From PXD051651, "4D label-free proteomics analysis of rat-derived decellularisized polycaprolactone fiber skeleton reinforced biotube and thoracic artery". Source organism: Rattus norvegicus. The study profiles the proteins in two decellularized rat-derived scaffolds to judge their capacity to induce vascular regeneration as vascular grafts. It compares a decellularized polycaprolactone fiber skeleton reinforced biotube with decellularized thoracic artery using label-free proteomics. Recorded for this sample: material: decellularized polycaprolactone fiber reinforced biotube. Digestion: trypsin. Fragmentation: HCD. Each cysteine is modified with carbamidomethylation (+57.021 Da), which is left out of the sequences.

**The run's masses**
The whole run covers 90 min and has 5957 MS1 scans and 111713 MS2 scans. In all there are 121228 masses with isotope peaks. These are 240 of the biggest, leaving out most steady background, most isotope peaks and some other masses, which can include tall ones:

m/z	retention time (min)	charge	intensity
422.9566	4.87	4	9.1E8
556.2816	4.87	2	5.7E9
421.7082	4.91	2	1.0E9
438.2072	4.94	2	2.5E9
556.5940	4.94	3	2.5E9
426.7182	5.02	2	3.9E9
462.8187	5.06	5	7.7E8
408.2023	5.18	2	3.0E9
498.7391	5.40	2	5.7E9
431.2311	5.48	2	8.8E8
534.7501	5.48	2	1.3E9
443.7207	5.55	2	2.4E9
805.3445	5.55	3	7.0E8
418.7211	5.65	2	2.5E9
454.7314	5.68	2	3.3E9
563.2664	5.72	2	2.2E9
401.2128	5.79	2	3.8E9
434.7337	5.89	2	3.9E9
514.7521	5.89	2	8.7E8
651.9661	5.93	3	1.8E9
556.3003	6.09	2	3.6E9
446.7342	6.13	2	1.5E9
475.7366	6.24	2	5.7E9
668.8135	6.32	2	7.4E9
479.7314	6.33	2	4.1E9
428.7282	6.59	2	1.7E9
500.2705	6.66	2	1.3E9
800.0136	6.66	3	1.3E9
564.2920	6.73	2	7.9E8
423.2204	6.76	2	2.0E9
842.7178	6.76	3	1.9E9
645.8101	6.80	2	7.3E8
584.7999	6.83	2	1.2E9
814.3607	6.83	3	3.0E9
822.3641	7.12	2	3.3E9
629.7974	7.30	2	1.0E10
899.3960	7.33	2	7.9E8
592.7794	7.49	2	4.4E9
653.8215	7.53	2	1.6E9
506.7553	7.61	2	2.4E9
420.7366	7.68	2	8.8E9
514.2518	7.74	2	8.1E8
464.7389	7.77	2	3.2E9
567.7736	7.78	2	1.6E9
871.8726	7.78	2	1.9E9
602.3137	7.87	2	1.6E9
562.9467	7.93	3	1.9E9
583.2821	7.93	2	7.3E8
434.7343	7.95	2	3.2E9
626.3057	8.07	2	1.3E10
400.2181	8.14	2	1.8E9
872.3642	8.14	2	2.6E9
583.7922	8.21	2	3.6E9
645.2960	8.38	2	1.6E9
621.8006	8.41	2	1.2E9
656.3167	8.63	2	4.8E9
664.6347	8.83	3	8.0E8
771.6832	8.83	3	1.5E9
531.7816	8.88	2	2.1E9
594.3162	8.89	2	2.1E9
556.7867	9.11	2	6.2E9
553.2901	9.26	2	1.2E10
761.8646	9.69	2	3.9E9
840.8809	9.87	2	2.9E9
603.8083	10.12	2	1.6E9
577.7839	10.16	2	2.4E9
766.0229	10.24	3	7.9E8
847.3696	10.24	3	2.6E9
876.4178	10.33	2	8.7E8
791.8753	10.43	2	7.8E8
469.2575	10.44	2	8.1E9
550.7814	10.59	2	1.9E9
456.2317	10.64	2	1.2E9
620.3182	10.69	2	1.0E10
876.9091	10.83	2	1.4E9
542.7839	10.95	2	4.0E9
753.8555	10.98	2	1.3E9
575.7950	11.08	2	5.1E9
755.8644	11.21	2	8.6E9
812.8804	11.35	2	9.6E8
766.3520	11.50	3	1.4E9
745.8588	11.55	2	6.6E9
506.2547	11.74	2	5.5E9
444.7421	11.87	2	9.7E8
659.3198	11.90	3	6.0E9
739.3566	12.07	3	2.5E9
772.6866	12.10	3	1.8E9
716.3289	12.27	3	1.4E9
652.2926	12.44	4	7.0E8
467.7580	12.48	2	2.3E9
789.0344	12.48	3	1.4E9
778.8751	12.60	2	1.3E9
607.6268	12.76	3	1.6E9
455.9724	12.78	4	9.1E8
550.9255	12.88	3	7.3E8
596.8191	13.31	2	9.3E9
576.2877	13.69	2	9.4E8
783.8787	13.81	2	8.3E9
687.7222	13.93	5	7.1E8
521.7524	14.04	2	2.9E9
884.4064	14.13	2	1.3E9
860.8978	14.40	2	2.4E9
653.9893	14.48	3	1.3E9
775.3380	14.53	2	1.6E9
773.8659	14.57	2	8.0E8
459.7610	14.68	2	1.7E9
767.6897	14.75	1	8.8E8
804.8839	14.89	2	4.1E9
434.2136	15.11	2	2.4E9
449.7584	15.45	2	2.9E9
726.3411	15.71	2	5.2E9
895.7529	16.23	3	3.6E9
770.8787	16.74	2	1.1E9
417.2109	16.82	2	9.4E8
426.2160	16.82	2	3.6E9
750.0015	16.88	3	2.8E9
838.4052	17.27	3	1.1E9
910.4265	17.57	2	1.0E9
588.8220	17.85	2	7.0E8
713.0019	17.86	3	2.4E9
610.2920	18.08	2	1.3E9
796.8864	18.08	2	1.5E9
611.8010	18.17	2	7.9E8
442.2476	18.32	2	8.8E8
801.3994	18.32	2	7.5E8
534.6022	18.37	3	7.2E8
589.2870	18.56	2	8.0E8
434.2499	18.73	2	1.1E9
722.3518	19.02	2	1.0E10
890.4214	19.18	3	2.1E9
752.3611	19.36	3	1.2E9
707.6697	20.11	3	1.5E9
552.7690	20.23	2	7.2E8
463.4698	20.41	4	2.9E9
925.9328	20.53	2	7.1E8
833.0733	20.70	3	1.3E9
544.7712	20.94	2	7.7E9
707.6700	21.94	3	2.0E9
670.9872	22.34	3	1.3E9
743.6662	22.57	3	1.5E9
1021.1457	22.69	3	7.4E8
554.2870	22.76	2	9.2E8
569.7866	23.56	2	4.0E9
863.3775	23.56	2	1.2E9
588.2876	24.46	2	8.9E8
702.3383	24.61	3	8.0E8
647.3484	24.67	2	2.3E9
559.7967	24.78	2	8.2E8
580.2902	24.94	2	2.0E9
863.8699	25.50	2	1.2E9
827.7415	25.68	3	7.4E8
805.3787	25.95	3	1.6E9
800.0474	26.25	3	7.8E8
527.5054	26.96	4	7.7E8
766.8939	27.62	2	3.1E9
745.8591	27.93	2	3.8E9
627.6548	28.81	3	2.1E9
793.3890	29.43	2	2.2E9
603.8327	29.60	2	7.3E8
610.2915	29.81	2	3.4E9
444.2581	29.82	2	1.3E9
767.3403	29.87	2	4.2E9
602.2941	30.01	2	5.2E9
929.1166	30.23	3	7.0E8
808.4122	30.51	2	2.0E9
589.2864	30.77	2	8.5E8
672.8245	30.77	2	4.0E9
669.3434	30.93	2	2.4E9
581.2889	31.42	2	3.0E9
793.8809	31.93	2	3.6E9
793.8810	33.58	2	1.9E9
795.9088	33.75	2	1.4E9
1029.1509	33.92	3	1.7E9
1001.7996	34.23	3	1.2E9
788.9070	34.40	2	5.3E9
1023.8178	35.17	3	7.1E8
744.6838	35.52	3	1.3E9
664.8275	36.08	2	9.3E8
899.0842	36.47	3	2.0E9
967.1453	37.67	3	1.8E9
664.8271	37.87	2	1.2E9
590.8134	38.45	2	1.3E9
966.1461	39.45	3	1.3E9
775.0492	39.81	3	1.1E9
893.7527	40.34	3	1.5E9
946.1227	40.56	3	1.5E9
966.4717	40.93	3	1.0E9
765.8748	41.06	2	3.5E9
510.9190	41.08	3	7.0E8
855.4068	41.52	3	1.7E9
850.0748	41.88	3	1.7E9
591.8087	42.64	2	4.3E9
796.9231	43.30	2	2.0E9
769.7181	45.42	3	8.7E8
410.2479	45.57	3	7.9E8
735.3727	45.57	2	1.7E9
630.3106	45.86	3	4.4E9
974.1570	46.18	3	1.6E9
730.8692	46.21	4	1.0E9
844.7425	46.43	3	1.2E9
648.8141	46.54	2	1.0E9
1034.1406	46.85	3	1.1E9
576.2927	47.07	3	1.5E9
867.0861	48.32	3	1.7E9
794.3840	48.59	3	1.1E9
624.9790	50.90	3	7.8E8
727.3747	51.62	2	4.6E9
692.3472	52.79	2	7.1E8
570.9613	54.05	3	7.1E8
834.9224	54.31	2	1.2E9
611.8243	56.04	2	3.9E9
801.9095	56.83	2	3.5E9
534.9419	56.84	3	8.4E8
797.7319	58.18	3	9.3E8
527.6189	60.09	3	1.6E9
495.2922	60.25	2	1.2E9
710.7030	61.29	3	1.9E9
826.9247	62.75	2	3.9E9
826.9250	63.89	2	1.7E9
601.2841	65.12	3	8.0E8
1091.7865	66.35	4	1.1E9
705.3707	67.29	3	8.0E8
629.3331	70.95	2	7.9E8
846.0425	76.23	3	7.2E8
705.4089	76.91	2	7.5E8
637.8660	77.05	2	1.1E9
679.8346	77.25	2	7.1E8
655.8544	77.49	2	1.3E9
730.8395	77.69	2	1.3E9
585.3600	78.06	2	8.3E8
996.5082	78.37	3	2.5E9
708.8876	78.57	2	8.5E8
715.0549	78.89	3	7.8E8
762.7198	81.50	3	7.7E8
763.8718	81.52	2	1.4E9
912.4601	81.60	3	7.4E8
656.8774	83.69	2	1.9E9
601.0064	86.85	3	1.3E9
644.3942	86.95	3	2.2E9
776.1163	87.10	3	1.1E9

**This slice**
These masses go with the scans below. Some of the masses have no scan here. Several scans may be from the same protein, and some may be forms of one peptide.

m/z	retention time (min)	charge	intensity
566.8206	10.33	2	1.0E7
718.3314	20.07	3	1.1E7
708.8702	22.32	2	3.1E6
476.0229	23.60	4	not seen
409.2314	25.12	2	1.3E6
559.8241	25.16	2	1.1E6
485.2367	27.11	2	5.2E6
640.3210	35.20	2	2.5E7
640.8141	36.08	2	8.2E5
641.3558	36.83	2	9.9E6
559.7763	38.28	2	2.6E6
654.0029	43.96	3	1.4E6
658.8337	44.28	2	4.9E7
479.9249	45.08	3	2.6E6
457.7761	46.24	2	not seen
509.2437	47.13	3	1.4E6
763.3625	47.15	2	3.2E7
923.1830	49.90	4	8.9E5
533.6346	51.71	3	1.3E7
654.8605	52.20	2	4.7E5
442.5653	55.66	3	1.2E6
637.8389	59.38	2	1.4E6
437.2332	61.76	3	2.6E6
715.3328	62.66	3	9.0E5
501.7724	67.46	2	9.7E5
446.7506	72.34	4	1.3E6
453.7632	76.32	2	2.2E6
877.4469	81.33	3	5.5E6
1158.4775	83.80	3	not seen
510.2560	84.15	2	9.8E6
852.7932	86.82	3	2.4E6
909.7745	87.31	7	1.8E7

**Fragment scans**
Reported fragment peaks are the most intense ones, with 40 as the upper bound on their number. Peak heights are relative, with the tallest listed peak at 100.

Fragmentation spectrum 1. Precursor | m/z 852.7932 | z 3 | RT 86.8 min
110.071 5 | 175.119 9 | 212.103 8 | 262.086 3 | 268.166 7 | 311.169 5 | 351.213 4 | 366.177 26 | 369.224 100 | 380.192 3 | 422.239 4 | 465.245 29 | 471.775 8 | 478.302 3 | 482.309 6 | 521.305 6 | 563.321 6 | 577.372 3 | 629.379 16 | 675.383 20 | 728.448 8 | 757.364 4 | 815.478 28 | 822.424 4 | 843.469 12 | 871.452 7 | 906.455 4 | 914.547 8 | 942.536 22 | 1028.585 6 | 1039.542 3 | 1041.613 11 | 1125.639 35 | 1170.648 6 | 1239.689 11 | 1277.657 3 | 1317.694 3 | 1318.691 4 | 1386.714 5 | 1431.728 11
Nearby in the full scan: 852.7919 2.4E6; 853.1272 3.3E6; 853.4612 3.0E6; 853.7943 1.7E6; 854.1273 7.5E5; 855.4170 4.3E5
Fragment annotation: y1 +R = 175.12, y3 +PP = 369.22, y4 +I = 482.31, y5 +F = 629.38, y6 +V = 728.45, y7 +S = 815.48, y8 +V = 914.55, y9 +N = 1028.59, y10 +P = 1125.64, y10^2 = 563.32, y11 +N = 1239.69, y12 +M[Oxidation] = 1386.71, b3 +DLH = 366.18, b4 +V = 465.25, b6 +PI = 675.38, b8 +PA = 843.47, b8^2 = 422.24, b9 +V = 942.54, b9^2 = 471.78, b10 +V = 1041.61, b10^2 = 521.31, b11 +E = 1170.65, b12 +M[Oxidation] = 1317.69, b13 +N = 1431.73, b16^2 +PNV = 871.45, y3-18 = 351.21, b17-17^2 = 906.46, int NP = 212.10, int M[Oxidation]N = 262.09, int PAV = 268.17, int PNV = 311.17, int PIPAV = 478.30, int PIPAVV = 577.37, imm. H = 110.07, b12 13C = 1318.69
Top candidate: DLHVPIPAVVEM[Oxidation]NPNVSVFIPPR - very strong

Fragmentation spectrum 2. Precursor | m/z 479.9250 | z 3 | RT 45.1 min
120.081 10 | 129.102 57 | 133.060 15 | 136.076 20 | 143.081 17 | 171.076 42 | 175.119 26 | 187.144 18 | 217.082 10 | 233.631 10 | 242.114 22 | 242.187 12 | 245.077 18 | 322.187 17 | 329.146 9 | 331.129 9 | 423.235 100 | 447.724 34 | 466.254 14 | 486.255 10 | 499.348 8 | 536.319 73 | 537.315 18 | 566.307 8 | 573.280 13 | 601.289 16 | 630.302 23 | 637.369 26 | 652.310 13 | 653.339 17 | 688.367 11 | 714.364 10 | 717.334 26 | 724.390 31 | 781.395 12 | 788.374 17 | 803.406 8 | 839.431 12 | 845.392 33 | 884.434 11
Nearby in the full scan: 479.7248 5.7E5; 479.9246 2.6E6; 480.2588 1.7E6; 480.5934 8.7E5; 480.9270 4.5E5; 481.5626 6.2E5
Fragment annotation: y1 +R = 175.12, y2 +F = 322.19, y3 +T = 423.24, y4 +L = 536.32, y5 +T = 637.37, y6 +S = 724.39, y7 +D = 839.43, b2 +IK = 242.19, b4 +N[Deamidated]E = 486.26, b6 +ID = 714.36, b8-18 = 884.43, imm. F = 120.08
Top candidate: IKN[Deamidated]EIDSTLTFR - strong

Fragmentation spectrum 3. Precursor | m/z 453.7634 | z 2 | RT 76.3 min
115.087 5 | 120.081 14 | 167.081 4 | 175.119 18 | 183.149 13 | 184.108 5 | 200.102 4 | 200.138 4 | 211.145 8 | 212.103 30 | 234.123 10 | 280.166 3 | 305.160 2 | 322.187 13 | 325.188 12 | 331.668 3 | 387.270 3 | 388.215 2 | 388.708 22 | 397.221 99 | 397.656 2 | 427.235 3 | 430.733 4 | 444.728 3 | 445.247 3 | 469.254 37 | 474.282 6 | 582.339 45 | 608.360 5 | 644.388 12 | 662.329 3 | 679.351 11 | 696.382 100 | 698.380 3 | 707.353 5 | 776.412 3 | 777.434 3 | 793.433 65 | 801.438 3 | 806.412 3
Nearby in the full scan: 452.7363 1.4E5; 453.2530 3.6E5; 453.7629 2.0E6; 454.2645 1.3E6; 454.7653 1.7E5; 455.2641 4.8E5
Fragment annotation: y1 +R = 175.12, y2 +F = 322.19, y3 +F = 469.25, y4 +L = 582.34, y5 +N = 696.38, y6 +P = 793.43, y6^2 = 397.22, b2 +LP = 211.15, b3 +N = 325.19, y2-17 = 305.16, y5-17 = 679.35, y6-17 = 776.41, y6-17^2 = 388.71, a2 = 183.15, parent-17^2 = 445.25, int PN-28 = 184.11, int PN = 212.10, imm. F = 120.08
Top candidate: LPNLFFR - very strong

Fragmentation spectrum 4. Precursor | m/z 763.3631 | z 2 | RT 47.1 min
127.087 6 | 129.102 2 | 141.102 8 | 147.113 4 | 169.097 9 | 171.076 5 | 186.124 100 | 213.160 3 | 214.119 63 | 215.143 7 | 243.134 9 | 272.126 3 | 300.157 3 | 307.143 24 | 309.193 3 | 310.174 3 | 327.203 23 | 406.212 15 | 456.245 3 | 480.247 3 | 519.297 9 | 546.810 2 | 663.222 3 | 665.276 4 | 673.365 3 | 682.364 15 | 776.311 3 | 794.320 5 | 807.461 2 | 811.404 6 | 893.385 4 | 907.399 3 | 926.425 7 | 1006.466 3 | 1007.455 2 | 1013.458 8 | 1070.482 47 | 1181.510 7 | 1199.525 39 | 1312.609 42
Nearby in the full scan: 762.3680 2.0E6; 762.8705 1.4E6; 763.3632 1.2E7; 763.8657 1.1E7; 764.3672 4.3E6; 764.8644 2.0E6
Fragment annotation: y1 +K = 147.11, y2 +C = 307.14, y3 +V = 406.21, y4 +L = 519.30, y5 +Y = 682.36, y6 +E = 811.40, y7 +D = 926.43, y8 +S = 1013.46, y9 +G = 1070.48, y10 +E = 1199.53, y11 +L = 1312.61, b2 +NV = 214.12, b3 +L = 327.20, b4 +E = 456.25, y1-18 = 129.10, y10-18 = 1181.51, b3-18 = 309.19, b3-17 = 310.17, a2 = 186.12, int VL = 213.16, int LE = 243.13, int LEG = 300.16
Top candidate: NVLEGSDEYLVCK - very strong

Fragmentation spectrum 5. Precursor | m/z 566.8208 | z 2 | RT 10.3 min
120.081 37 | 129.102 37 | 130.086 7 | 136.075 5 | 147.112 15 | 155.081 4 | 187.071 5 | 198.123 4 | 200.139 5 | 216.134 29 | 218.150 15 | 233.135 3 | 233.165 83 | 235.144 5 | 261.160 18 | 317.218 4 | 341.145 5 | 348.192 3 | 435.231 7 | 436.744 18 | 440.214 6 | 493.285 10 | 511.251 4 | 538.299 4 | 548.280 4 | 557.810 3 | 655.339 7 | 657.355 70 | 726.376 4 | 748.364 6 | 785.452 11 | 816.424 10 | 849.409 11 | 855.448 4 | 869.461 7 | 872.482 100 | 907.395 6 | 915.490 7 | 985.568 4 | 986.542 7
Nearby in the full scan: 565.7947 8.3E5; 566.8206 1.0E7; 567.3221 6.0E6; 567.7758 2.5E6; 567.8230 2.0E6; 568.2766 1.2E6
Fragment annotation: y1 +K = 147.11, y2 +A = 218.15, y3 +V = 317.22, y6 +PNE = 657.36, y7 +K = 785.45, y8 +S = 872.48, y8^2 = 436.74, y9 +I = 985.57, y9^2 = 493.29, b2 +FI = 261.16, b3 +S = 348.19, b7 = 816.42, b8 +V = 915.49, y1-18 = 129.10, y1-17 = 130.09, y2-18 = 200.14, y8-17 = 855.45, a2 = 233.17, parent-18^2 = 557.81, int SK-18 = 198.12, int SK = 216.13, int PNE = 341.15, int PNEV = 440.21, int PNEVA = 511.25, imm. F = 120.08
Top candidate: FISKPNEVAK - very strong

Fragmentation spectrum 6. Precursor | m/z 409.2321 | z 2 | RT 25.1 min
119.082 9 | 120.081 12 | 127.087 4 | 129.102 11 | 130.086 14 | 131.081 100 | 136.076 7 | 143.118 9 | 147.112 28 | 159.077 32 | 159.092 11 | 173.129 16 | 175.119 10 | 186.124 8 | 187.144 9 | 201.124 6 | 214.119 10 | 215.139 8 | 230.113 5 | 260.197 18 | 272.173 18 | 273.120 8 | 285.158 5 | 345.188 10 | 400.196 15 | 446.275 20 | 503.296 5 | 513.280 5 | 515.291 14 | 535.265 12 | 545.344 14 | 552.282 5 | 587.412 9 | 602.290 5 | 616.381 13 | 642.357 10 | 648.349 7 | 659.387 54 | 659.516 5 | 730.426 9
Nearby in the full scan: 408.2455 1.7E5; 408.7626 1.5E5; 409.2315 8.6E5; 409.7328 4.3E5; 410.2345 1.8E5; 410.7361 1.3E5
Fragment annotation: y1 +K = 147.11, y2 +L = 260.20, y3 +W = 446.28, y4 +V = 545.34, y5 +N = 659.39, y6 +A = 730.43, b2 +SA = 159.08, b3 +N = 273.12, y1-18 = 129.10, y1-17 = 130.09, y5-17 = 642.36, a2 = 131.08, int NV-28 = 186.12, int NV = 214.12, int ANV = 285.16, int NVW = 400.20, int NVWL = 513.28, imm. W = 159.09
Top candidate: SANVWLK - very strong

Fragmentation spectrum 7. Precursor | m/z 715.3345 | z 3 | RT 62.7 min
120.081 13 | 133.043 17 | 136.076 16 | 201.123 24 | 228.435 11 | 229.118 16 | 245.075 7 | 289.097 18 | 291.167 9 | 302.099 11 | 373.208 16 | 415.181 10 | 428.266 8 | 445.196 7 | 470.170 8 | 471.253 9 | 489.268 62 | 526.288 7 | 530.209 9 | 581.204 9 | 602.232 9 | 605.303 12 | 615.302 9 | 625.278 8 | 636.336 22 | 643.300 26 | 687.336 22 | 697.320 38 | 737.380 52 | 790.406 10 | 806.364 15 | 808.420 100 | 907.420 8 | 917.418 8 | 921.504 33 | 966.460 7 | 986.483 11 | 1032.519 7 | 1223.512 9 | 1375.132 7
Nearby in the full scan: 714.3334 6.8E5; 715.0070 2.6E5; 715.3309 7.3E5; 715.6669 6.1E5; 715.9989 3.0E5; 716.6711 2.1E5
Fragment annotation: y3 +GSK = 291.17, y5 +PT = 489.27, y6 +F = 636.34, y7 +T = 737.38, y8 +A = 808.42, y9 +I = 921.50, y11^2 +CQ = 605.30, b2 +VE = 229.12, b5 +DEG = 530.21, b6 +I = 643.30, b7 +Y = 806.36, y5-18 = 471.25, y8-18 = 790.41, b6-18 = 625.28, a2 = 201.12, a6 = 615.30, int ED = 245.08, int CQ = 289.10, int DEG = 302.10, int DEGI = 415.18, int YECQ = 581.20, imm. F = 120.08, imm. C(cam) = 133.04, imm. Y = 136.08
Top candidate: VEDEGIYECQIATFPTGSK - very strong

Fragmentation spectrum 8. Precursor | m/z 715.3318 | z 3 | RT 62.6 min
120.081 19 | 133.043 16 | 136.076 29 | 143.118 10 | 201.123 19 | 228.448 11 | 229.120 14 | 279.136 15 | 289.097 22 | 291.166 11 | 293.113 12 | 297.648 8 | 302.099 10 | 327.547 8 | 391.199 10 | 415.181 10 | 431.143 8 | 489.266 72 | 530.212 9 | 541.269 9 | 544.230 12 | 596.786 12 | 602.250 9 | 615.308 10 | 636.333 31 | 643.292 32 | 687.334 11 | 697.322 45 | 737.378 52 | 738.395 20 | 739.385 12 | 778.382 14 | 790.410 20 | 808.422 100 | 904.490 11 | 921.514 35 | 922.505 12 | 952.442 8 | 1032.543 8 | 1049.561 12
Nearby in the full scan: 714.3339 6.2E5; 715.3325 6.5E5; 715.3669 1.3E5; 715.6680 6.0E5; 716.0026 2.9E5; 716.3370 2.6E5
Same precursor as scan 7 and at about the same time. Recurring here: scan 7's b5, b6, y3, y5, y6, y7, y8 and y9.
Fragment annotation: y3 +GSK = 291.17, y5 +PT = 489.27, y6 +F = 636.33, y7 +T = 737.38, y8 +A = 808.42, y9 +I = 921.51, y10 +Q = 1049.56, b2 +VE = 229.12, b5 +DEG = 530.21, b6 +I = 643.29, y8-18 = 790.41, y9-17 = 904.49, y10-17 = 1032.54, y11-17^2 = 596.79, a2 = 201.12, int CQ = 289.10, int YE = 293.11, int DEG = 302.10, int DEGI = 415.18, int EDEG = 431.14, imm. F = 120.08, imm. C(cam) = 133.04, imm. Y = 136.08
Top candidate: VEDEGIYECQIATFPTGSK - very strong

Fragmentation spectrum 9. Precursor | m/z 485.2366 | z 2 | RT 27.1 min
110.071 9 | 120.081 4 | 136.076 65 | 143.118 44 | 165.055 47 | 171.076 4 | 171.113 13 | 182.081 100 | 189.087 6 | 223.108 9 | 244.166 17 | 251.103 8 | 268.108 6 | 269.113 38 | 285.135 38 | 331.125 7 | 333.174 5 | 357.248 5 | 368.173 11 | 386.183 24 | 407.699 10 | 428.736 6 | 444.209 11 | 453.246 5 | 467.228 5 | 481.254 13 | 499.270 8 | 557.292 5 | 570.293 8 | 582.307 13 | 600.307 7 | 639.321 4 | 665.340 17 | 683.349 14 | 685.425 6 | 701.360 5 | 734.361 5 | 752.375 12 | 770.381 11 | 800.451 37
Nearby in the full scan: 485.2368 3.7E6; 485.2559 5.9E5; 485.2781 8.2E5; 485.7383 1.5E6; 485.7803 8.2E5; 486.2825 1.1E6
Fragment annotation: y1 +Y = 182.08, y2 +S = 269.11, b2 +FH = 285.14, b3 +T = 386.18, b4 +I = 499.27, b6 +TT = 701.36, y2-18 = 251.10, b3-18 = 368.17, b4-18 = 481.25, b5-18 = 582.31, b6-18 = 683.35, b7-18 = 770.38, int TS-18 = 171.08, int TS = 189.09, int HTIT = 453.25, imm. H = 110.07, imm. F = 120.08, imm. Y = 136.08
Top candidate: FHTITTSY - very strong

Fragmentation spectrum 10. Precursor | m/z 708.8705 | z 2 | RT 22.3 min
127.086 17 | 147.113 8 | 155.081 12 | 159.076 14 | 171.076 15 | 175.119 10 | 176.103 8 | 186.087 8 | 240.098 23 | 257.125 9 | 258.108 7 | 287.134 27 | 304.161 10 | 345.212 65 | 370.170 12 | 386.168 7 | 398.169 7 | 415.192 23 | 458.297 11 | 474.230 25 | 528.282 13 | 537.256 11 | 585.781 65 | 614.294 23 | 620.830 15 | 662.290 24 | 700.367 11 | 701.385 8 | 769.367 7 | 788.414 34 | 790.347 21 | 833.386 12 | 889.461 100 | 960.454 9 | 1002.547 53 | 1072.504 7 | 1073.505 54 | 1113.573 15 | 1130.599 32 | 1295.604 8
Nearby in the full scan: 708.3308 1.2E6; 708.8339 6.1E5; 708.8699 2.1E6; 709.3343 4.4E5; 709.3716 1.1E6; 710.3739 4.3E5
Fragment annotation: y1 +K = 147.11, y3 +PT = 345.21, y4 +L = 458.30, y6 +DQ = 701.39, y7 +S = 788.41, y8 +T = 889.46, y9 +L = 1002.55, y10 +Q = 1130.60, b2 +TG = 159.08, b3 +Q = 287.13, b4 +Q = 415.19, b5 +L = 528.28, y10-17 = 1113.57, y11-18^2 = 620.83, b4-17 = 398.17, int GQ = 186.09, int QQ = 257.13
Top candidate: TGQQLTSDQLPTK - very strong

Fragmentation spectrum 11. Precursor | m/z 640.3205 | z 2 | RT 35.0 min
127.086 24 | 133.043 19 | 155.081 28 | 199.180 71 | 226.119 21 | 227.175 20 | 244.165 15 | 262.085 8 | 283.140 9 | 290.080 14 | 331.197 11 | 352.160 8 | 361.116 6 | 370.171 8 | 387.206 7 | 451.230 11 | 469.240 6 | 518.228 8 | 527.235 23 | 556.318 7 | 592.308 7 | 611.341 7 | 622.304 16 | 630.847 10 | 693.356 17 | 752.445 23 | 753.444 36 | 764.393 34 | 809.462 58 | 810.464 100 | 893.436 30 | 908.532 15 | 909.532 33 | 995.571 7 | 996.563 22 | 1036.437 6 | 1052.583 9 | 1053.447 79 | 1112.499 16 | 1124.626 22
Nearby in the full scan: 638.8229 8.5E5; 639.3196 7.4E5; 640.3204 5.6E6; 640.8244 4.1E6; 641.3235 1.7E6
Fragment annotation: y2 +PK = 244.17, y3 +S = 331.20, y5 +NF = 592.31, y6 +T = 693.36, y7 +A = 764.39, y8 +E = 893.44, y9^2 +C = 527.24, b2 +LI = 227.18, b3 +C = 387.21, y9-17 = 1036.44, y9-18^2 = 518.23, a2 = 199.18, int CEA = 361.12, imm. C(cam) = 133.04
Top candidate: LICEATNFSPK - very strong

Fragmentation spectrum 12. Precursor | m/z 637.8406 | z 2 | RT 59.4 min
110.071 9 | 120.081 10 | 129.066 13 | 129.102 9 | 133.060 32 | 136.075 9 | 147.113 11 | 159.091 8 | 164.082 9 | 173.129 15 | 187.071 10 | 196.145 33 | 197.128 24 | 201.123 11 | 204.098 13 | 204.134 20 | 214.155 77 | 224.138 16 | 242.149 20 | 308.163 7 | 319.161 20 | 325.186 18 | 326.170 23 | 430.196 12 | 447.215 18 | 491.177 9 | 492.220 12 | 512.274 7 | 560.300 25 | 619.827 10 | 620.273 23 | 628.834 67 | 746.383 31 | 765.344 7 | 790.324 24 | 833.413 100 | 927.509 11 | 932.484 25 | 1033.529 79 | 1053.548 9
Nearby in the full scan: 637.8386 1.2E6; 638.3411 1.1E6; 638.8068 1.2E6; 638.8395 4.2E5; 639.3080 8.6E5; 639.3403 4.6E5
Fragment annotation: y1 +K = 147.11, y2 +G = 204.13, y3 +D = 319.16, y4 +Q = 447.22, y5 +L = 560.30, y6 +W = 746.38, y7 +S = 833.41, y8 +V = 932.48, y9 +T = 1033.53, b2 +QI = 242.15, y1-18 = 129.10, y4-17 = 430.20, b2-18 = 224.14, b3-18 = 325.19, b3-17 = 326.17, b5-17 = 512.27, a2 = 214.16, parent-18^2 = 628.83, int TV-28 = 173.13, int TV = 201.12, imm. W = 159.09
Top candidate: QITVSWLQDGK - very strong

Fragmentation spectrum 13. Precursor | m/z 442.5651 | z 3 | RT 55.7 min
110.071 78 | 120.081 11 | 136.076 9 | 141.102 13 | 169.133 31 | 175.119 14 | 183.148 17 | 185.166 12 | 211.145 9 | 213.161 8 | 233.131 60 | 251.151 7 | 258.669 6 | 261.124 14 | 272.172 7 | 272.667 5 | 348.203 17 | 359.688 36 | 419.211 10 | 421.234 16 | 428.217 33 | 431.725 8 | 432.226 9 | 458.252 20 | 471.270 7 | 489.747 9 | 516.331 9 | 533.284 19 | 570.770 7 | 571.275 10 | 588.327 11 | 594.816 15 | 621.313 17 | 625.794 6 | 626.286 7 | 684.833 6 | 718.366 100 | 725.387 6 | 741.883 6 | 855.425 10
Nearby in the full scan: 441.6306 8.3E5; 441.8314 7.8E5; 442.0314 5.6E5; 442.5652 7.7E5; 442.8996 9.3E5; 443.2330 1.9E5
Fragment annotation: y1 +R = 175.12, y2 +P = 272.17, y3 +W = 458.25, y4 +Y = 621.31, y5 +P = 718.37, y5^2 = 359.69, y6 +H = 855.43, y6^2 = 428.22, y8^2 +PL = 533.28, b2 +M[Oxidation]L = 261.12, a2 = 233.13, parent-64^3 = 421.23, int LP-28 = 183.15, int LP = 211.15, int LH = 251.15, int PLH = 348.20, imm. H = 110.07, imm. Y = 136.08
Top candidate: M[Oxidation]LPLHPYWPR - very strong

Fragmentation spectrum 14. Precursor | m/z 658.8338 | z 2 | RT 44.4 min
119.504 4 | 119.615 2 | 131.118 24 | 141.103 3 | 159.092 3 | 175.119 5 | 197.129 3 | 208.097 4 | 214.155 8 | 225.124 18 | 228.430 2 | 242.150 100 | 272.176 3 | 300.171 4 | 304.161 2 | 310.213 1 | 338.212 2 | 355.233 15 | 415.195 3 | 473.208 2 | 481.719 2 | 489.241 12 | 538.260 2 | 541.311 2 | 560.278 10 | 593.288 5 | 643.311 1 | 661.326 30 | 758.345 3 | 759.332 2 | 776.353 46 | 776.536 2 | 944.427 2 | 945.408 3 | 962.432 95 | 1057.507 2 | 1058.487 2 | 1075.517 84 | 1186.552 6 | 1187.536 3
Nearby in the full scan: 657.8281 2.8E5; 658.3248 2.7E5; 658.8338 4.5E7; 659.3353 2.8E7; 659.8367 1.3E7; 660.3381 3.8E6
Fragment annotation: y1 +R = 175.12, y2 +E = 304.16, y4 +GQ = 489.24, y5 +A = 560.28, y6 +T = 661.33, y7 +D = 776.35, y8 +W = 962.43, y8^2 = 481.72, y9 +I = 1075.52, y9^2 = 538.26, b2 +LQ = 242.15, b3 +I = 355.23, b4 +W = 541.31, y3-17 = 415.20, y6-18 = 643.31, y7-18 = 758.35, y7-17 = 759.33, y8-18 = 944.43, y8-17 = 945.41, y8-17^2 = 473.21, y9-18 = 1057.51, y9-17 = 1058.49, y10-17 = 1186.55, y10-18^2 = 593.29, b2-17 = 225.12, a2 = 214.16, int IW-28 = 272.18, int IW = 300.17, imm. W = 159.09
Top candidate: LQIWDTAGQER - weak or LQLWDTAGQER - weak or IQLWDTAGQER - very weak
These differ only by I and L, which have the same mass.

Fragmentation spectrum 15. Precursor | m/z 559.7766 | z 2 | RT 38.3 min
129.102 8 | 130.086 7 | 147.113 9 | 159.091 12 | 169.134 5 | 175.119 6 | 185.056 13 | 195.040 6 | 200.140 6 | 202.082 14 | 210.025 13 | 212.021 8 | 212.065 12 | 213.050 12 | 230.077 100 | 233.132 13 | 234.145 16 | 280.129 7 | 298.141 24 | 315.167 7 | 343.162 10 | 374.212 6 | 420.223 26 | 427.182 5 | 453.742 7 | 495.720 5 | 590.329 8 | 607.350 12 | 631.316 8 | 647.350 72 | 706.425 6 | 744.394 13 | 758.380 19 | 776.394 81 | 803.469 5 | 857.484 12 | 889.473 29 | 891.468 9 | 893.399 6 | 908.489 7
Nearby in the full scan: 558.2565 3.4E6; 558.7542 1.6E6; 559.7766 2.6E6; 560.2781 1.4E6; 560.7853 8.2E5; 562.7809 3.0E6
Fragment annotation: y1 +K = 147.11, y2 +S = 234.15, y3 +W = 420.22, y5 +GI = 590.33, y6 +G = 647.35, y7 +E = 776.39, y8 +I = 889.47, b2 +DN = 230.08, b3 +I = 343.16, y1-18 = 129.10, y1-17 = 130.09, y7-18 = 758.38, b2-18 = 212.07, b2-17 = 213.05, a2 = 202.08, a3 = 315.17, imm. W = 159.09
Top candidate: DNIEGGIWSK - very strong

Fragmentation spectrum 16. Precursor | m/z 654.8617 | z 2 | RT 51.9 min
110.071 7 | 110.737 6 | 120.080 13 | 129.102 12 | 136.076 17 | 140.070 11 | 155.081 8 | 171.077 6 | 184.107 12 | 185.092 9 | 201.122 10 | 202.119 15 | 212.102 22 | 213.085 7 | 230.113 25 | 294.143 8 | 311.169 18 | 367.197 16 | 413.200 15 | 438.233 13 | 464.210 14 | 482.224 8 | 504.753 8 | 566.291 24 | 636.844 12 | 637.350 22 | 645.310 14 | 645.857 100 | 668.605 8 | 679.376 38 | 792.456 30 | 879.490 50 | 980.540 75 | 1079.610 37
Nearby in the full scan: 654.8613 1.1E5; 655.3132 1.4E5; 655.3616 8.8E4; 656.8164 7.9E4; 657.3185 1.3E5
Fragment annotation: y3 +GYK = 367.20, y4 +A = 438.23, y5 +Q = 566.29, y6 +L = 679.38, y7 +L = 792.46, y8 +S = 879.49, y9 +T = 980.54, y10 +V = 1079.61, b2 +QT = 230.11, y1-18 = 129.10, b2-18 = 212.10, b2-17 = 213.09, b3-18 = 311.17, b4-17 = 413.20, a2 = 202.12, parent-18^2 = 645.86, int TV = 201.12, imm. Y = 136.08
Top candidate: QTVTSLLQAGYK - very strong

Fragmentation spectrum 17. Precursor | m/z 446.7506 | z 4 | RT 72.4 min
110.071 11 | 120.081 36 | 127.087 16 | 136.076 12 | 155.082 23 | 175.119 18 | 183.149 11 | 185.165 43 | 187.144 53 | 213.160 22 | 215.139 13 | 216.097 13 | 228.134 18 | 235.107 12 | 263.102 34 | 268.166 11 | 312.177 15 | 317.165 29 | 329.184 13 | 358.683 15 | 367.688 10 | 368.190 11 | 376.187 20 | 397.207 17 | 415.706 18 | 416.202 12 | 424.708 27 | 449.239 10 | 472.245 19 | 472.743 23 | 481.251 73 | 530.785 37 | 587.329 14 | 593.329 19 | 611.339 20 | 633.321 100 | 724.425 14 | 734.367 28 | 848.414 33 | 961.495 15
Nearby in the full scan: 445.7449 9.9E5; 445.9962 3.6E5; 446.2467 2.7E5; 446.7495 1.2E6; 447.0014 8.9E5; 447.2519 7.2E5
Fragment annotation: y1 +R = 175.12, y2 +H = 312.18, y3 +H = 449.24, y5 +PS = 633.32, y5^2 = 317.17, y6 +T = 734.37, y6^2 = 367.69, y7 +N = 848.41, y7^2 = 424.71, y8 +L = 961.50, y8^2 = 481.25, y9^2 +V = 530.79, y10^2 +L = 587.33, b2 +TL = 215.14, b6 = 611.34, b7 +L = 724.43, y6-18^2 = 358.68, y7-18^2 = 415.71, y8-18^2 = 472.25, y8-17^2 = 472.74, b6-18 = 593.33, a2 = 187.14, int GP-28 = 127.09, int GP = 155.08, int LV-28 = 185.17, int LV = 213.16, int NT = 216.10, int LN = 228.13, int LGP = 268.17, int LNT = 329.18, int GPLE = 397.21, imm. H = 110.07
Top candidate: TLGPLELVLNTPSHHR - very strong

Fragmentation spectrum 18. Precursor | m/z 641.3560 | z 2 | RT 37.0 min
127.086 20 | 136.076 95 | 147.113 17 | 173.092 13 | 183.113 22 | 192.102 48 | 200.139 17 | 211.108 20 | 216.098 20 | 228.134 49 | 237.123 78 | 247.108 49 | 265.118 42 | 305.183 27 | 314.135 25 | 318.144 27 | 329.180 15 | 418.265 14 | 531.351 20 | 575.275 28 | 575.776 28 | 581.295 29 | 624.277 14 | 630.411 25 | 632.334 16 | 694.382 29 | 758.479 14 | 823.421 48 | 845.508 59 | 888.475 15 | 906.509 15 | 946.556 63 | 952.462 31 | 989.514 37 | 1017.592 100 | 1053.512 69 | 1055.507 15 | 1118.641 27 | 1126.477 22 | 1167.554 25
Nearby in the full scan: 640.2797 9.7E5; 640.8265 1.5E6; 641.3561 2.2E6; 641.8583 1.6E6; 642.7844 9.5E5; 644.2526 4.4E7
Fragment annotation: y1 +K = 147.11, y3 +SA = 305.18, y4 +L = 418.27, y5 +L = 531.35, y7 +QV = 758.48, y8 +S = 845.51, y9 +T = 946.56, y10 +A = 1017.59, y11 +T = 1118.64, b2 +YT = 265.12, y2-18 = 200.14, b2-18 = 247.11, b3-18 = 318.14, a2 = 237.12, int TA = 173.09, int SQ = 216.10, int QV = 228.13, imm. Y = 136.08
Top candidate: YTATSQVLLSAK - very strong

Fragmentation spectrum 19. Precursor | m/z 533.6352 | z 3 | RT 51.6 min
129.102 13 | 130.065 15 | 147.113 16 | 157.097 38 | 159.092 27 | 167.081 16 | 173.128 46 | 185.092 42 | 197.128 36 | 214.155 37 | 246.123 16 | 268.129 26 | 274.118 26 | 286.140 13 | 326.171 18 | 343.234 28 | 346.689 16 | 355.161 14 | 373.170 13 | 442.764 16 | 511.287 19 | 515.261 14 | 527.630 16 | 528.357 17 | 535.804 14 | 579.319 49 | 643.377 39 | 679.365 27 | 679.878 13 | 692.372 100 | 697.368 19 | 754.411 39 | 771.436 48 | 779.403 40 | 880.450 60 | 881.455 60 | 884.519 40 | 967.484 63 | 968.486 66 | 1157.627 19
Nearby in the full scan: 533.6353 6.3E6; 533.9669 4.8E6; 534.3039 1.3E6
Relative to scan 12, the neutral mass is about 324.22 Da heavier. Shared peaks include that scan's y1. Moved by the same mass: scan 12's y3 to 643.38 (y6 here), y4 to 771.44 (y7 here), y5 to 884.52 (y8 here), y7 to 1157.63 (y10 here).
Fragment annotation: y1 +K = 147.11, y3 +PV = 343.23, y6 +DGK = 643.38, y7 +Q = 771.44, y8 +L = 884.52, y8^2 = 442.76, y9^2 +W = 535.80, y10 +S = 1157.63, y10^2 = 579.32, y1-18 = 129.10, y7-17 = 754.41, b3-17 = 326.17, b5-18 = 511.29, b6-18 = 697.37, a2 = 214.16, parent-18^3 = 527.63, int SWLQ = 515.26, imm. W = 159.09
Top candidate: QITVSWLQDGKPVK - very strong

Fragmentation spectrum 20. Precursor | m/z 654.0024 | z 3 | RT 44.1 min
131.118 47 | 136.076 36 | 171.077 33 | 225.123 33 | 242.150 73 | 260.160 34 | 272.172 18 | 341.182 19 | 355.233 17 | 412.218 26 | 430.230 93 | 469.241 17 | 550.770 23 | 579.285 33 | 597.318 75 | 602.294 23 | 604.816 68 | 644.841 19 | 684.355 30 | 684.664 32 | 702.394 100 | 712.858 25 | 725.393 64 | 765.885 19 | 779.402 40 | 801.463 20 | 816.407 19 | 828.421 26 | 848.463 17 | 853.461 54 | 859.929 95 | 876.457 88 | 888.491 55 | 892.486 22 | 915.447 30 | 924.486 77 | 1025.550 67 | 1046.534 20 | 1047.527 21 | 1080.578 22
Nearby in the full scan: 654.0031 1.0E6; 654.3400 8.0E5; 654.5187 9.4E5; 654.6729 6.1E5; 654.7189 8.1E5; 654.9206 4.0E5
Fragment annotation: y2 +PR = 272.17, y6 = 702.39, y7 +V = 801.46, y8 +S = 888.49, y9 +H = 1025.55, y12^2 +DQV = 684.36, y13^2 +Y = 765.89, y14^2 +T = 816.41, y15^2 +S = 859.93, b2 +IQ = 242.15, b4 +ST = 430.23, y16-17^2 = 915.45, b2-17 = 225.12, b4-18 = 412.22, imm. Y = 136.08
Top candidate: IQSTYDQVHSVPAYVPR - very strong

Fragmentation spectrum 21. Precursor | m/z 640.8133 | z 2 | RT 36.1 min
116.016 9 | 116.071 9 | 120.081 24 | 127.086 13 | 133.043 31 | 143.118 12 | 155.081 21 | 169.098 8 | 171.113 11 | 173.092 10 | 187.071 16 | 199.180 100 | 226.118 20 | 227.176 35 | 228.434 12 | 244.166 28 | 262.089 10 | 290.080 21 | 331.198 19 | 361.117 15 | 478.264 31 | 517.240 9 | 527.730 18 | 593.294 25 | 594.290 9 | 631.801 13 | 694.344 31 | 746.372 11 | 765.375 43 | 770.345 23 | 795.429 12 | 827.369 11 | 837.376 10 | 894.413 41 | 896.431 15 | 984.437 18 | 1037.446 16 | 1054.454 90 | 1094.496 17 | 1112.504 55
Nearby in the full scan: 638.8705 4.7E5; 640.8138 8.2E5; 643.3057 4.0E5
Relative to scan 11, the neutral mass is about 0.99 Da heavier. Recurring here: scan 11's b2, y2 and y3. Moved by the same mass, divided by the ion's charge: that scan's y5 to 593.29, y6 to 694.34, y7 to 765.38, y8 to 894.41, y9^2 to 527.73.
Fragment annotation: y2 +PK = 244.17, y3 +S = 331.20, y4 +F = 478.26, y5 +N[Deamidated] = 593.29, y6 +T = 694.34, y7 +A = 765.38, y8 +E = 894.41, y9 +C = 1054.45, y9^2 = 527.73, b2 +LI = 227.18, b9 = 1037.45, a2 = 199.18, parent-18^2 = 631.80, int AT-18 = 155.08, int AT = 173.09, int CE = 290.08, int CEA = 361.12, imm. F = 120.08, imm. C(cam) = 133.04
Top candidate: LICEATN[Deamidated]FSPK - very strong

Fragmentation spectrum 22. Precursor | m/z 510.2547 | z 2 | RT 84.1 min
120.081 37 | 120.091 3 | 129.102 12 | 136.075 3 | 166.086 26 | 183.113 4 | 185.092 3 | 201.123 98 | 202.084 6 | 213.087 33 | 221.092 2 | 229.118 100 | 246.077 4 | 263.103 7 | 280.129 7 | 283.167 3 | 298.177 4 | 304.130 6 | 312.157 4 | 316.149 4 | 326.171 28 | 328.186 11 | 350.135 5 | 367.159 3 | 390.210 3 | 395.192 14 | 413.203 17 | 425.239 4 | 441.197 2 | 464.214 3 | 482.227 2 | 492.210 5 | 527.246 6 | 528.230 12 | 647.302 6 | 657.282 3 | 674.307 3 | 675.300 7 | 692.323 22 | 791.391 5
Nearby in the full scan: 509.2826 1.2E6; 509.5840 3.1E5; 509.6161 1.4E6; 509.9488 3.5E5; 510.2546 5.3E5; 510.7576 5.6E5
Fragment annotation: y1 +F = 166.09, y2 +N = 280.13, y3 +S = 367.16, y6 +PDL = 692.32, y7 +V = 791.39, b2 +DL = 229.12, b3 +V = 328.19, b4 +P = 425.24, y2-17 = 263.10, y3-17 = 350.14, y6-18 = 674.31, y6-17 = 675.30, a2 = 201.12, int PD-28 = 185.09, int SN = 202.08, int PD = 213.09, int VPD = 312.16, int DLS = 316.15, int PDL = 326.17, int PDLS = 413.20, int PDLSN = 527.25, imm. F = 120.08
Top candidate: DLVPDLSNF - very strong

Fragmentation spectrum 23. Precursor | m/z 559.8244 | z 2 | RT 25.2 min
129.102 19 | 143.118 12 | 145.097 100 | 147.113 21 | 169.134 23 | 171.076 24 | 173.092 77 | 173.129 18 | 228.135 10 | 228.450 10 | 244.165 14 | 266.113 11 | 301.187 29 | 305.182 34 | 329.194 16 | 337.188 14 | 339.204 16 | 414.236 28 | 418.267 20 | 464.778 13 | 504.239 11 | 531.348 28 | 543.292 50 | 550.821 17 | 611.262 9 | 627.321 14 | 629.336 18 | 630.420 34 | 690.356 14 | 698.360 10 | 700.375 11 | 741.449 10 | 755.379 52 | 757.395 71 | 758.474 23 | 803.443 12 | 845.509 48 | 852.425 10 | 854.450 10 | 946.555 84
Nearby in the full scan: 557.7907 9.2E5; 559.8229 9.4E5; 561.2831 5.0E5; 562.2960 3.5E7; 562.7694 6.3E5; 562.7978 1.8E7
Relative to scan 18, the neutral mass is about 163.06 Da lighter. Shared peaks include scan 18's y1, y3, y4, y5, y7, y8 and y9.
Fragment annotation: y1 +K = 147.11, y3 +SA = 305.18, y4 +L = 418.27, y5 +L = 531.35, y6 +V = 630.42, y7 +Q = 758.47, y8 +S = 845.51, y9 +T = 946.56, b2 +TA = 173.09, y1-18 = 129.10, y7-17 = 741.45, y9-18^2 = 464.78, a2 = 145.10, parent-18^2 = 550.82, int QV = 228.14
Top candidate: TATSQVLLSAK - very strong

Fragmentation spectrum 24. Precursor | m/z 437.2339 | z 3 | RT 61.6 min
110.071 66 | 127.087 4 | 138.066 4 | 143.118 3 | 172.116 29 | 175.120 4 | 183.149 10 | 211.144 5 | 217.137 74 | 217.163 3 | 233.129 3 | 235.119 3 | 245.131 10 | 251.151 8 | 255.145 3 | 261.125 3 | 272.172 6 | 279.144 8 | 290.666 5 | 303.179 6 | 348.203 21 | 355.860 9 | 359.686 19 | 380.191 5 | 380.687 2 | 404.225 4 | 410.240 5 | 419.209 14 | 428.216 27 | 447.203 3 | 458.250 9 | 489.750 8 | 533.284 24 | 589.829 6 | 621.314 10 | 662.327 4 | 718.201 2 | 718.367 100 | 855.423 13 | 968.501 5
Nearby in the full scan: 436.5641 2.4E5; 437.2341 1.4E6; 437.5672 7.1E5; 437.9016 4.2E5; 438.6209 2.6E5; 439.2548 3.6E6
Relative to scan 13, this peptide measures about 15.99 Da lighter. Recurring here: scan 13's y2, y3, y4, y5, y5^2, y6, y6^2 and y8^2. Shifted by that mass: scan 13's b2 to 245.13.
Fragment annotation: y1 +R = 175.12, y2 +P = 272.17, y3 +W = 458.25, y4 +Y = 621.31, y5 +P = 718.37, y5^2 = 359.69, y6 +H = 855.42, y6^2 = 428.22, y7 +L = 968.50, y8^2 +P = 533.28, y8^3 = 355.86, y9^2 +L = 589.83, b2 +ML = 245.13, y2-17 = 255.15, a2 = 217.14, int LP-28 = 183.15, int LP = 211.14, int PY-28 = 233.13, int HP = 235.12, int LH = 251.15, int PY = 261.13, int PLH = 348.20, int PYW = 447.20, imm. H = 110.07
Top candidate: MLPLHPYWPR - very strong

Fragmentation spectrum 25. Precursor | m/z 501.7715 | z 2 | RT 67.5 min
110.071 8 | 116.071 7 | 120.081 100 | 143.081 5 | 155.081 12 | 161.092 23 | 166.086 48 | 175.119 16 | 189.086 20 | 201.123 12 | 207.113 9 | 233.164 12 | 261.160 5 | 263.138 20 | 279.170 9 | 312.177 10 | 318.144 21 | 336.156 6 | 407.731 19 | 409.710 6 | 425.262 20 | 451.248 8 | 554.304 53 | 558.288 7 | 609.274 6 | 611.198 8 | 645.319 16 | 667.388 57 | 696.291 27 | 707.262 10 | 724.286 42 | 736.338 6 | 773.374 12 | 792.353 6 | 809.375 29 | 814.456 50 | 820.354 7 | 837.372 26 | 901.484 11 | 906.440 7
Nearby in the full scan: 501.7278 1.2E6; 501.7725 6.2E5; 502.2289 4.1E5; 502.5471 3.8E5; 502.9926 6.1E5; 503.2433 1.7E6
Fragment annotation: y1 +R = 175.12, y2 +H = 312.18, y3 +L = 425.26, y4 +E = 554.30, y5 +L = 667.39, y6 +F = 814.46, y6^2 = 407.73, y7 +S = 901.48, y7^2 = 451.25, b2 +TS = 189.09, b3 +F = 336.16, b3-18 = 318.14, a2 = 161.09, int FL-28 = 233.16, int FL = 261.16, imm. H = 110.07, imm. F = 120.08
Top candidate: TSFLELHR - very strong

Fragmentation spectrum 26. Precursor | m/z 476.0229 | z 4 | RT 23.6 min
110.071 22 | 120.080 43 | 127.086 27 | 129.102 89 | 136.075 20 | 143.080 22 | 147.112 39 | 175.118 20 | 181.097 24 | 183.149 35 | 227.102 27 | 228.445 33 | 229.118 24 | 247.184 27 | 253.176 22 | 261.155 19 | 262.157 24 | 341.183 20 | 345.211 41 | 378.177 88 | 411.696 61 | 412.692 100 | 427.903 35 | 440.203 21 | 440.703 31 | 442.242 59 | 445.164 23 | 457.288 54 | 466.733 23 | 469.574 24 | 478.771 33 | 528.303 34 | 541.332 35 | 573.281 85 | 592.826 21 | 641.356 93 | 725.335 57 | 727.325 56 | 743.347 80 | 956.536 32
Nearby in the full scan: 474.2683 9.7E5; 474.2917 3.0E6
Fragment annotation: y1 +K = 147.11, y3 +PT = 345.21, y5 +PV = 541.33, y9 = 956.54, y9^2 = 478.77, y10^2 +V = 528.30, y11^2 +E = 592.83, y12^2 +P = 641.36, y12^3 = 427.90, y1-18 = 129.10
Top candidate: PKPIPSPEVAESKPVPTK - strong

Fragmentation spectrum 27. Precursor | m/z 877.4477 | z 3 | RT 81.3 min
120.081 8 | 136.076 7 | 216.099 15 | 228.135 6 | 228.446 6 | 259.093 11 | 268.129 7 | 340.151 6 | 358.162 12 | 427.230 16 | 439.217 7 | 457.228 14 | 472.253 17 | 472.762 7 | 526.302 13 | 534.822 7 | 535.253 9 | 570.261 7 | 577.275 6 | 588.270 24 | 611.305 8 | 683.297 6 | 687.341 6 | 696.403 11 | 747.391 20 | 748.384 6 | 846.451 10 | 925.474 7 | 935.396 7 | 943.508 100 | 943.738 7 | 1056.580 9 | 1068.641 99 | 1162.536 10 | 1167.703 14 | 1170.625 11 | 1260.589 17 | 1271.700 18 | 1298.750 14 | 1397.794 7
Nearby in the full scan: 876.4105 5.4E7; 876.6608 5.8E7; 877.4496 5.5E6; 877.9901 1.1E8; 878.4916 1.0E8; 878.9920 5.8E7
Fragment annotation: y5 = 577.28, y7 +GL = 747.39, y8 +V = 846.45, y9 +P = 943.51, y9^2 = 472.25, y10 +L = 1056.58, y11 +N = 1170.63, y12 +T = 1271.70, b3 +VAG = 228.14, b6 +AGA = 427.23, b7 +V = 526.30, b9 +GL = 696.40, b12 +GGD = 925.47, b15 +YDG = 1260.59, int TN = 216.10, int PVGLED = 611.31, imm. Y = 136.08
Top candidate: VAGAGAVGLGGDYDGVTNLPVGLEDVSK - strong
Probably co-isolated: EEVVMVPGVQNSLLLK [z=2] - b2 = 259.09, b3 = 358.16, b4 = 457.23, b5 = 588.27, b6 = 687.34, y10 = 1068.64, y11 = 1167.70, y12 = 1298.75

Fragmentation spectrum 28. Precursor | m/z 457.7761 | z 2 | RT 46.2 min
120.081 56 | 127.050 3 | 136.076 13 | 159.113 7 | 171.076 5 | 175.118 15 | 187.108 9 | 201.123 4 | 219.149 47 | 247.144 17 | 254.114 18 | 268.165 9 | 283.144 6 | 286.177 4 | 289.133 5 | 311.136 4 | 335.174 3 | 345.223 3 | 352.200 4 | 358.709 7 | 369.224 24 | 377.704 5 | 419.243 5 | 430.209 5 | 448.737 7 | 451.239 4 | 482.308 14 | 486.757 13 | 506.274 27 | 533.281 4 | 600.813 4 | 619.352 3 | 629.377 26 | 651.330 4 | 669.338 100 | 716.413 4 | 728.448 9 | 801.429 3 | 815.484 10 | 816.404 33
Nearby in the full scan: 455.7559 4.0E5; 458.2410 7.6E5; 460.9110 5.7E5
Compared with scan 1, the neutral mass is about 1641.82 Da lighter. Recurring here: that scan's y1, y3, y4, y5, y6 and y7.
Fragment annotation: y1 +R = 175.12, y3 +PP = 369.22, y4 +I = 482.31, y5 +F = 629.38, y6 +V = 728.45, y7 +S = 815.48, b2 +VS = 187.11, b3 +V = 286.18, y3-17 = 352.20, b3-18 = 268.17, a2 = 159.11, imm. F = 120.08
Top candidate: VSVFIPPR - very strong

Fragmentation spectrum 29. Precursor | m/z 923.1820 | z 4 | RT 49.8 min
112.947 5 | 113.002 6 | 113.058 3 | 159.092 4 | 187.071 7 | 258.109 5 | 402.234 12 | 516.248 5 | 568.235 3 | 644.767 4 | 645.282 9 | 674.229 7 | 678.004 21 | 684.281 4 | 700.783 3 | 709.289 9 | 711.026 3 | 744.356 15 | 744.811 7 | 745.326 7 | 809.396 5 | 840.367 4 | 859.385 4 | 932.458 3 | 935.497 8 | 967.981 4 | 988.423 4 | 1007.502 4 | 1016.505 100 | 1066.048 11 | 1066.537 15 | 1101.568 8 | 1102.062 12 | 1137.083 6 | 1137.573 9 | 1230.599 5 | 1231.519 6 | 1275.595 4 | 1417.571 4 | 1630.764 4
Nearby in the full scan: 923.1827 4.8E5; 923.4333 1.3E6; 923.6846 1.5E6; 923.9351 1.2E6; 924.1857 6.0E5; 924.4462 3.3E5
Fragment annotation: y4 = 402.23, y9 = 935.50, y17^2 = 932.46, y18^2 +A = 967.98, y19^2 +P = 1016.51, y19^3 = 678.00, y20^2 +V = 1066.05, y20^3 = 711.03, y21^2 +A = 1101.57, y22^2 +A = 1137.08, b4 = 516.25, b5 +E = 645.28, b6 +V = 744.36, b7 +D = 859.39, b8 +E = 988.42, b10 +NE = 1231.52, b12 +GE = 1417.57, y19-18^2 = 1007.50, int EG = 187.07, int QE = 258.11, int PAQEEE = 684.28, imm. W = 159.09, y21^2 13C = 1102.06
Top candidate: VTWEEVDENEGEAAVPAQEEEGVEKPAEVHPTGK - strong

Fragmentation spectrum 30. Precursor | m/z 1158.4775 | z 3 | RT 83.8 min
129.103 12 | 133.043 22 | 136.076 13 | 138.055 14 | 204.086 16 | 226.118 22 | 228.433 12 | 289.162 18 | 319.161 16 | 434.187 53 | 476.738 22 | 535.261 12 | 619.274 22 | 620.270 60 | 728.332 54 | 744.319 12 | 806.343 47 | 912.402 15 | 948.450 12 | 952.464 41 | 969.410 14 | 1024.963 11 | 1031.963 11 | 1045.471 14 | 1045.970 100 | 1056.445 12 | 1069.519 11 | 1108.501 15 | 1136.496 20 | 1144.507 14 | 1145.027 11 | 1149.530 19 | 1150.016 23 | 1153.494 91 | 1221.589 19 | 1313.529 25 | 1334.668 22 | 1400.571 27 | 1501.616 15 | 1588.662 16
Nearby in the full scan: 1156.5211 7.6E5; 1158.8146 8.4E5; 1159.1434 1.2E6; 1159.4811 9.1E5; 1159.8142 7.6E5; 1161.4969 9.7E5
Fragment annotation: y3 +GDK = 319.16, y4 +N[Deamidated] = 434.19, y5 +W = 620.27, y6 +W = 806.34, y7 +Y = 969.41, y8 +S = 1056.45, y9 +P = 1153.49, y10 +C = 1313.53, y11 +S = 1400.57, y12 +T = 1501.62, y13 +S = 1588.66, b9 = 1108.50, b10 +I = 1221.59, b11 +L = 1334.67, y1-18 = 129.10, imm. C(cam) = 133.04, imm. Y = 136.08
Top candidate: EKLDGLYECILCACCSTSCPSYWWN[Deamidated]GDK - very strong

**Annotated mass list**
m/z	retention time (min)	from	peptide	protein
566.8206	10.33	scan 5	FISKPNEVAK	Igh-6
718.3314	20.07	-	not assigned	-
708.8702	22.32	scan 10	TGQQLTSDQLPTK	Abi3bp
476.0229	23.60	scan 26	PKPIPSPEVAESKPVPTK	Abi3bp
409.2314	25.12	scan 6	SANVWLK	Colon carcinoma-associated antigen pE4 (Q7M048)
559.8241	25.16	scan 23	TATSQVLLSAK	Igh-6
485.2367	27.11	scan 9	FHTITTSY	Rab10
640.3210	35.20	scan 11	LICEATNFSPK	Igh-6
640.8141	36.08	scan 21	LICEATN[Deamidated]FSPK	Igh-6
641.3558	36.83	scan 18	YTATSQVLLSAK	Igh-6
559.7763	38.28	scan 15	DNIEGGIWSK	Abi3bp
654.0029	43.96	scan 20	IQSTYDQVHSVPAYVPR	Abi3bp
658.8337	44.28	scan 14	LQIWDTAGQER (I or L uncertain)	Rab10 (or a close relative)
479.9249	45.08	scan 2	IKN[Deamidated]EIDSTLTFR	Sdhb
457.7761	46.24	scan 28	VSVFIPPR	Igh-6
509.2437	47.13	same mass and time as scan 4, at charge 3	NVLEGSDEYLVCK	Igh-6
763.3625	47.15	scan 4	NVLEGSDEYLVCK	Igh-6
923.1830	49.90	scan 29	VTWEEVDENEGEAAVPAQEEEGVEKPAEVHPTGK	Ddrgk1
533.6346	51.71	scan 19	QITVSWLQDGKPVK	Igh-6
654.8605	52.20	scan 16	QTVTSLLQAGYK	F2
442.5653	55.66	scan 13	M[Oxidation]LPLHPYWPR	Ebp
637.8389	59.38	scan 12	QITVSWLQDGK	Igh-6
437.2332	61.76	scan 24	MLPLHPYWPR	Ebp
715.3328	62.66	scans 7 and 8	VEDEGIYECQIATFPTGSK	Colon carcinoma-associated antigen pE4 (Q7M048)
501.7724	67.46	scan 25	TSFLELHR	Cybc1
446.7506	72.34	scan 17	TLGPLELVLNTPSHHR	Agmo
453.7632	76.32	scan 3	LPNLFFR	Agmo
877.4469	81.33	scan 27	VAGAGAVGLGGDYDGVTNLPVGLEDVSK	Dpep1
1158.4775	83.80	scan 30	EKLDGLYECILCACCSTSCPSYWWN[Deamidated]GDK	Sdhb
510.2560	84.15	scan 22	DLVPDLSNF	Sdhb
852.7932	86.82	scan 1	DLHVPIPAVVEM[Oxidation]NPNVSVFIPPR	Igh-6
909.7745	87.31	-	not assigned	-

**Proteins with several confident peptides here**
- Scans 1, 4, 5, 11, 12, 18, 19, 21, 23 and 28: 9 peptides of Igh-6 protein (Igh-6, Q569B3). These scans cover residues 207-231, 240-262, 275-299 and 460-469 of its 617 residues.
- Scans 2, 22 and 30: 3 peptides of Succinate dehydrogenase [ubiquinone] iron-sulfur subunit, mitochondrial (Sdhb, P21913). These scans cover residues 81-92, 140-148 and 180-207 of its 282 residues.
- Scans 3 and 17: 2 peptides of Alkylglycerol monooxygenase (Agmo, A0JPQ8). These scans cover residues 84-90 and 207-222 of its 447 residues.
- Scans 6, 7 and 8: 2 peptides of Colon carcinoma-associated antigen pE4 (Q7M048). These scans cover residues 121-146 of its 416 residues.
- Scans 9 and 14: 2 peptides of Ras-related protein Rab-10 (Rab10, P35281). These scans cover residues 60-78 of its 200 residues. 1 of the peptides could also come from a close relative.
- Scans 10, 15, 20 and 26: 4 peptides of ABI family member 3 binding protein (Abi3bp, A0A8I6AGS4). These scans cover residues 196-205, 223-239, 863-880 and 1569-1581 of its 1620 residues.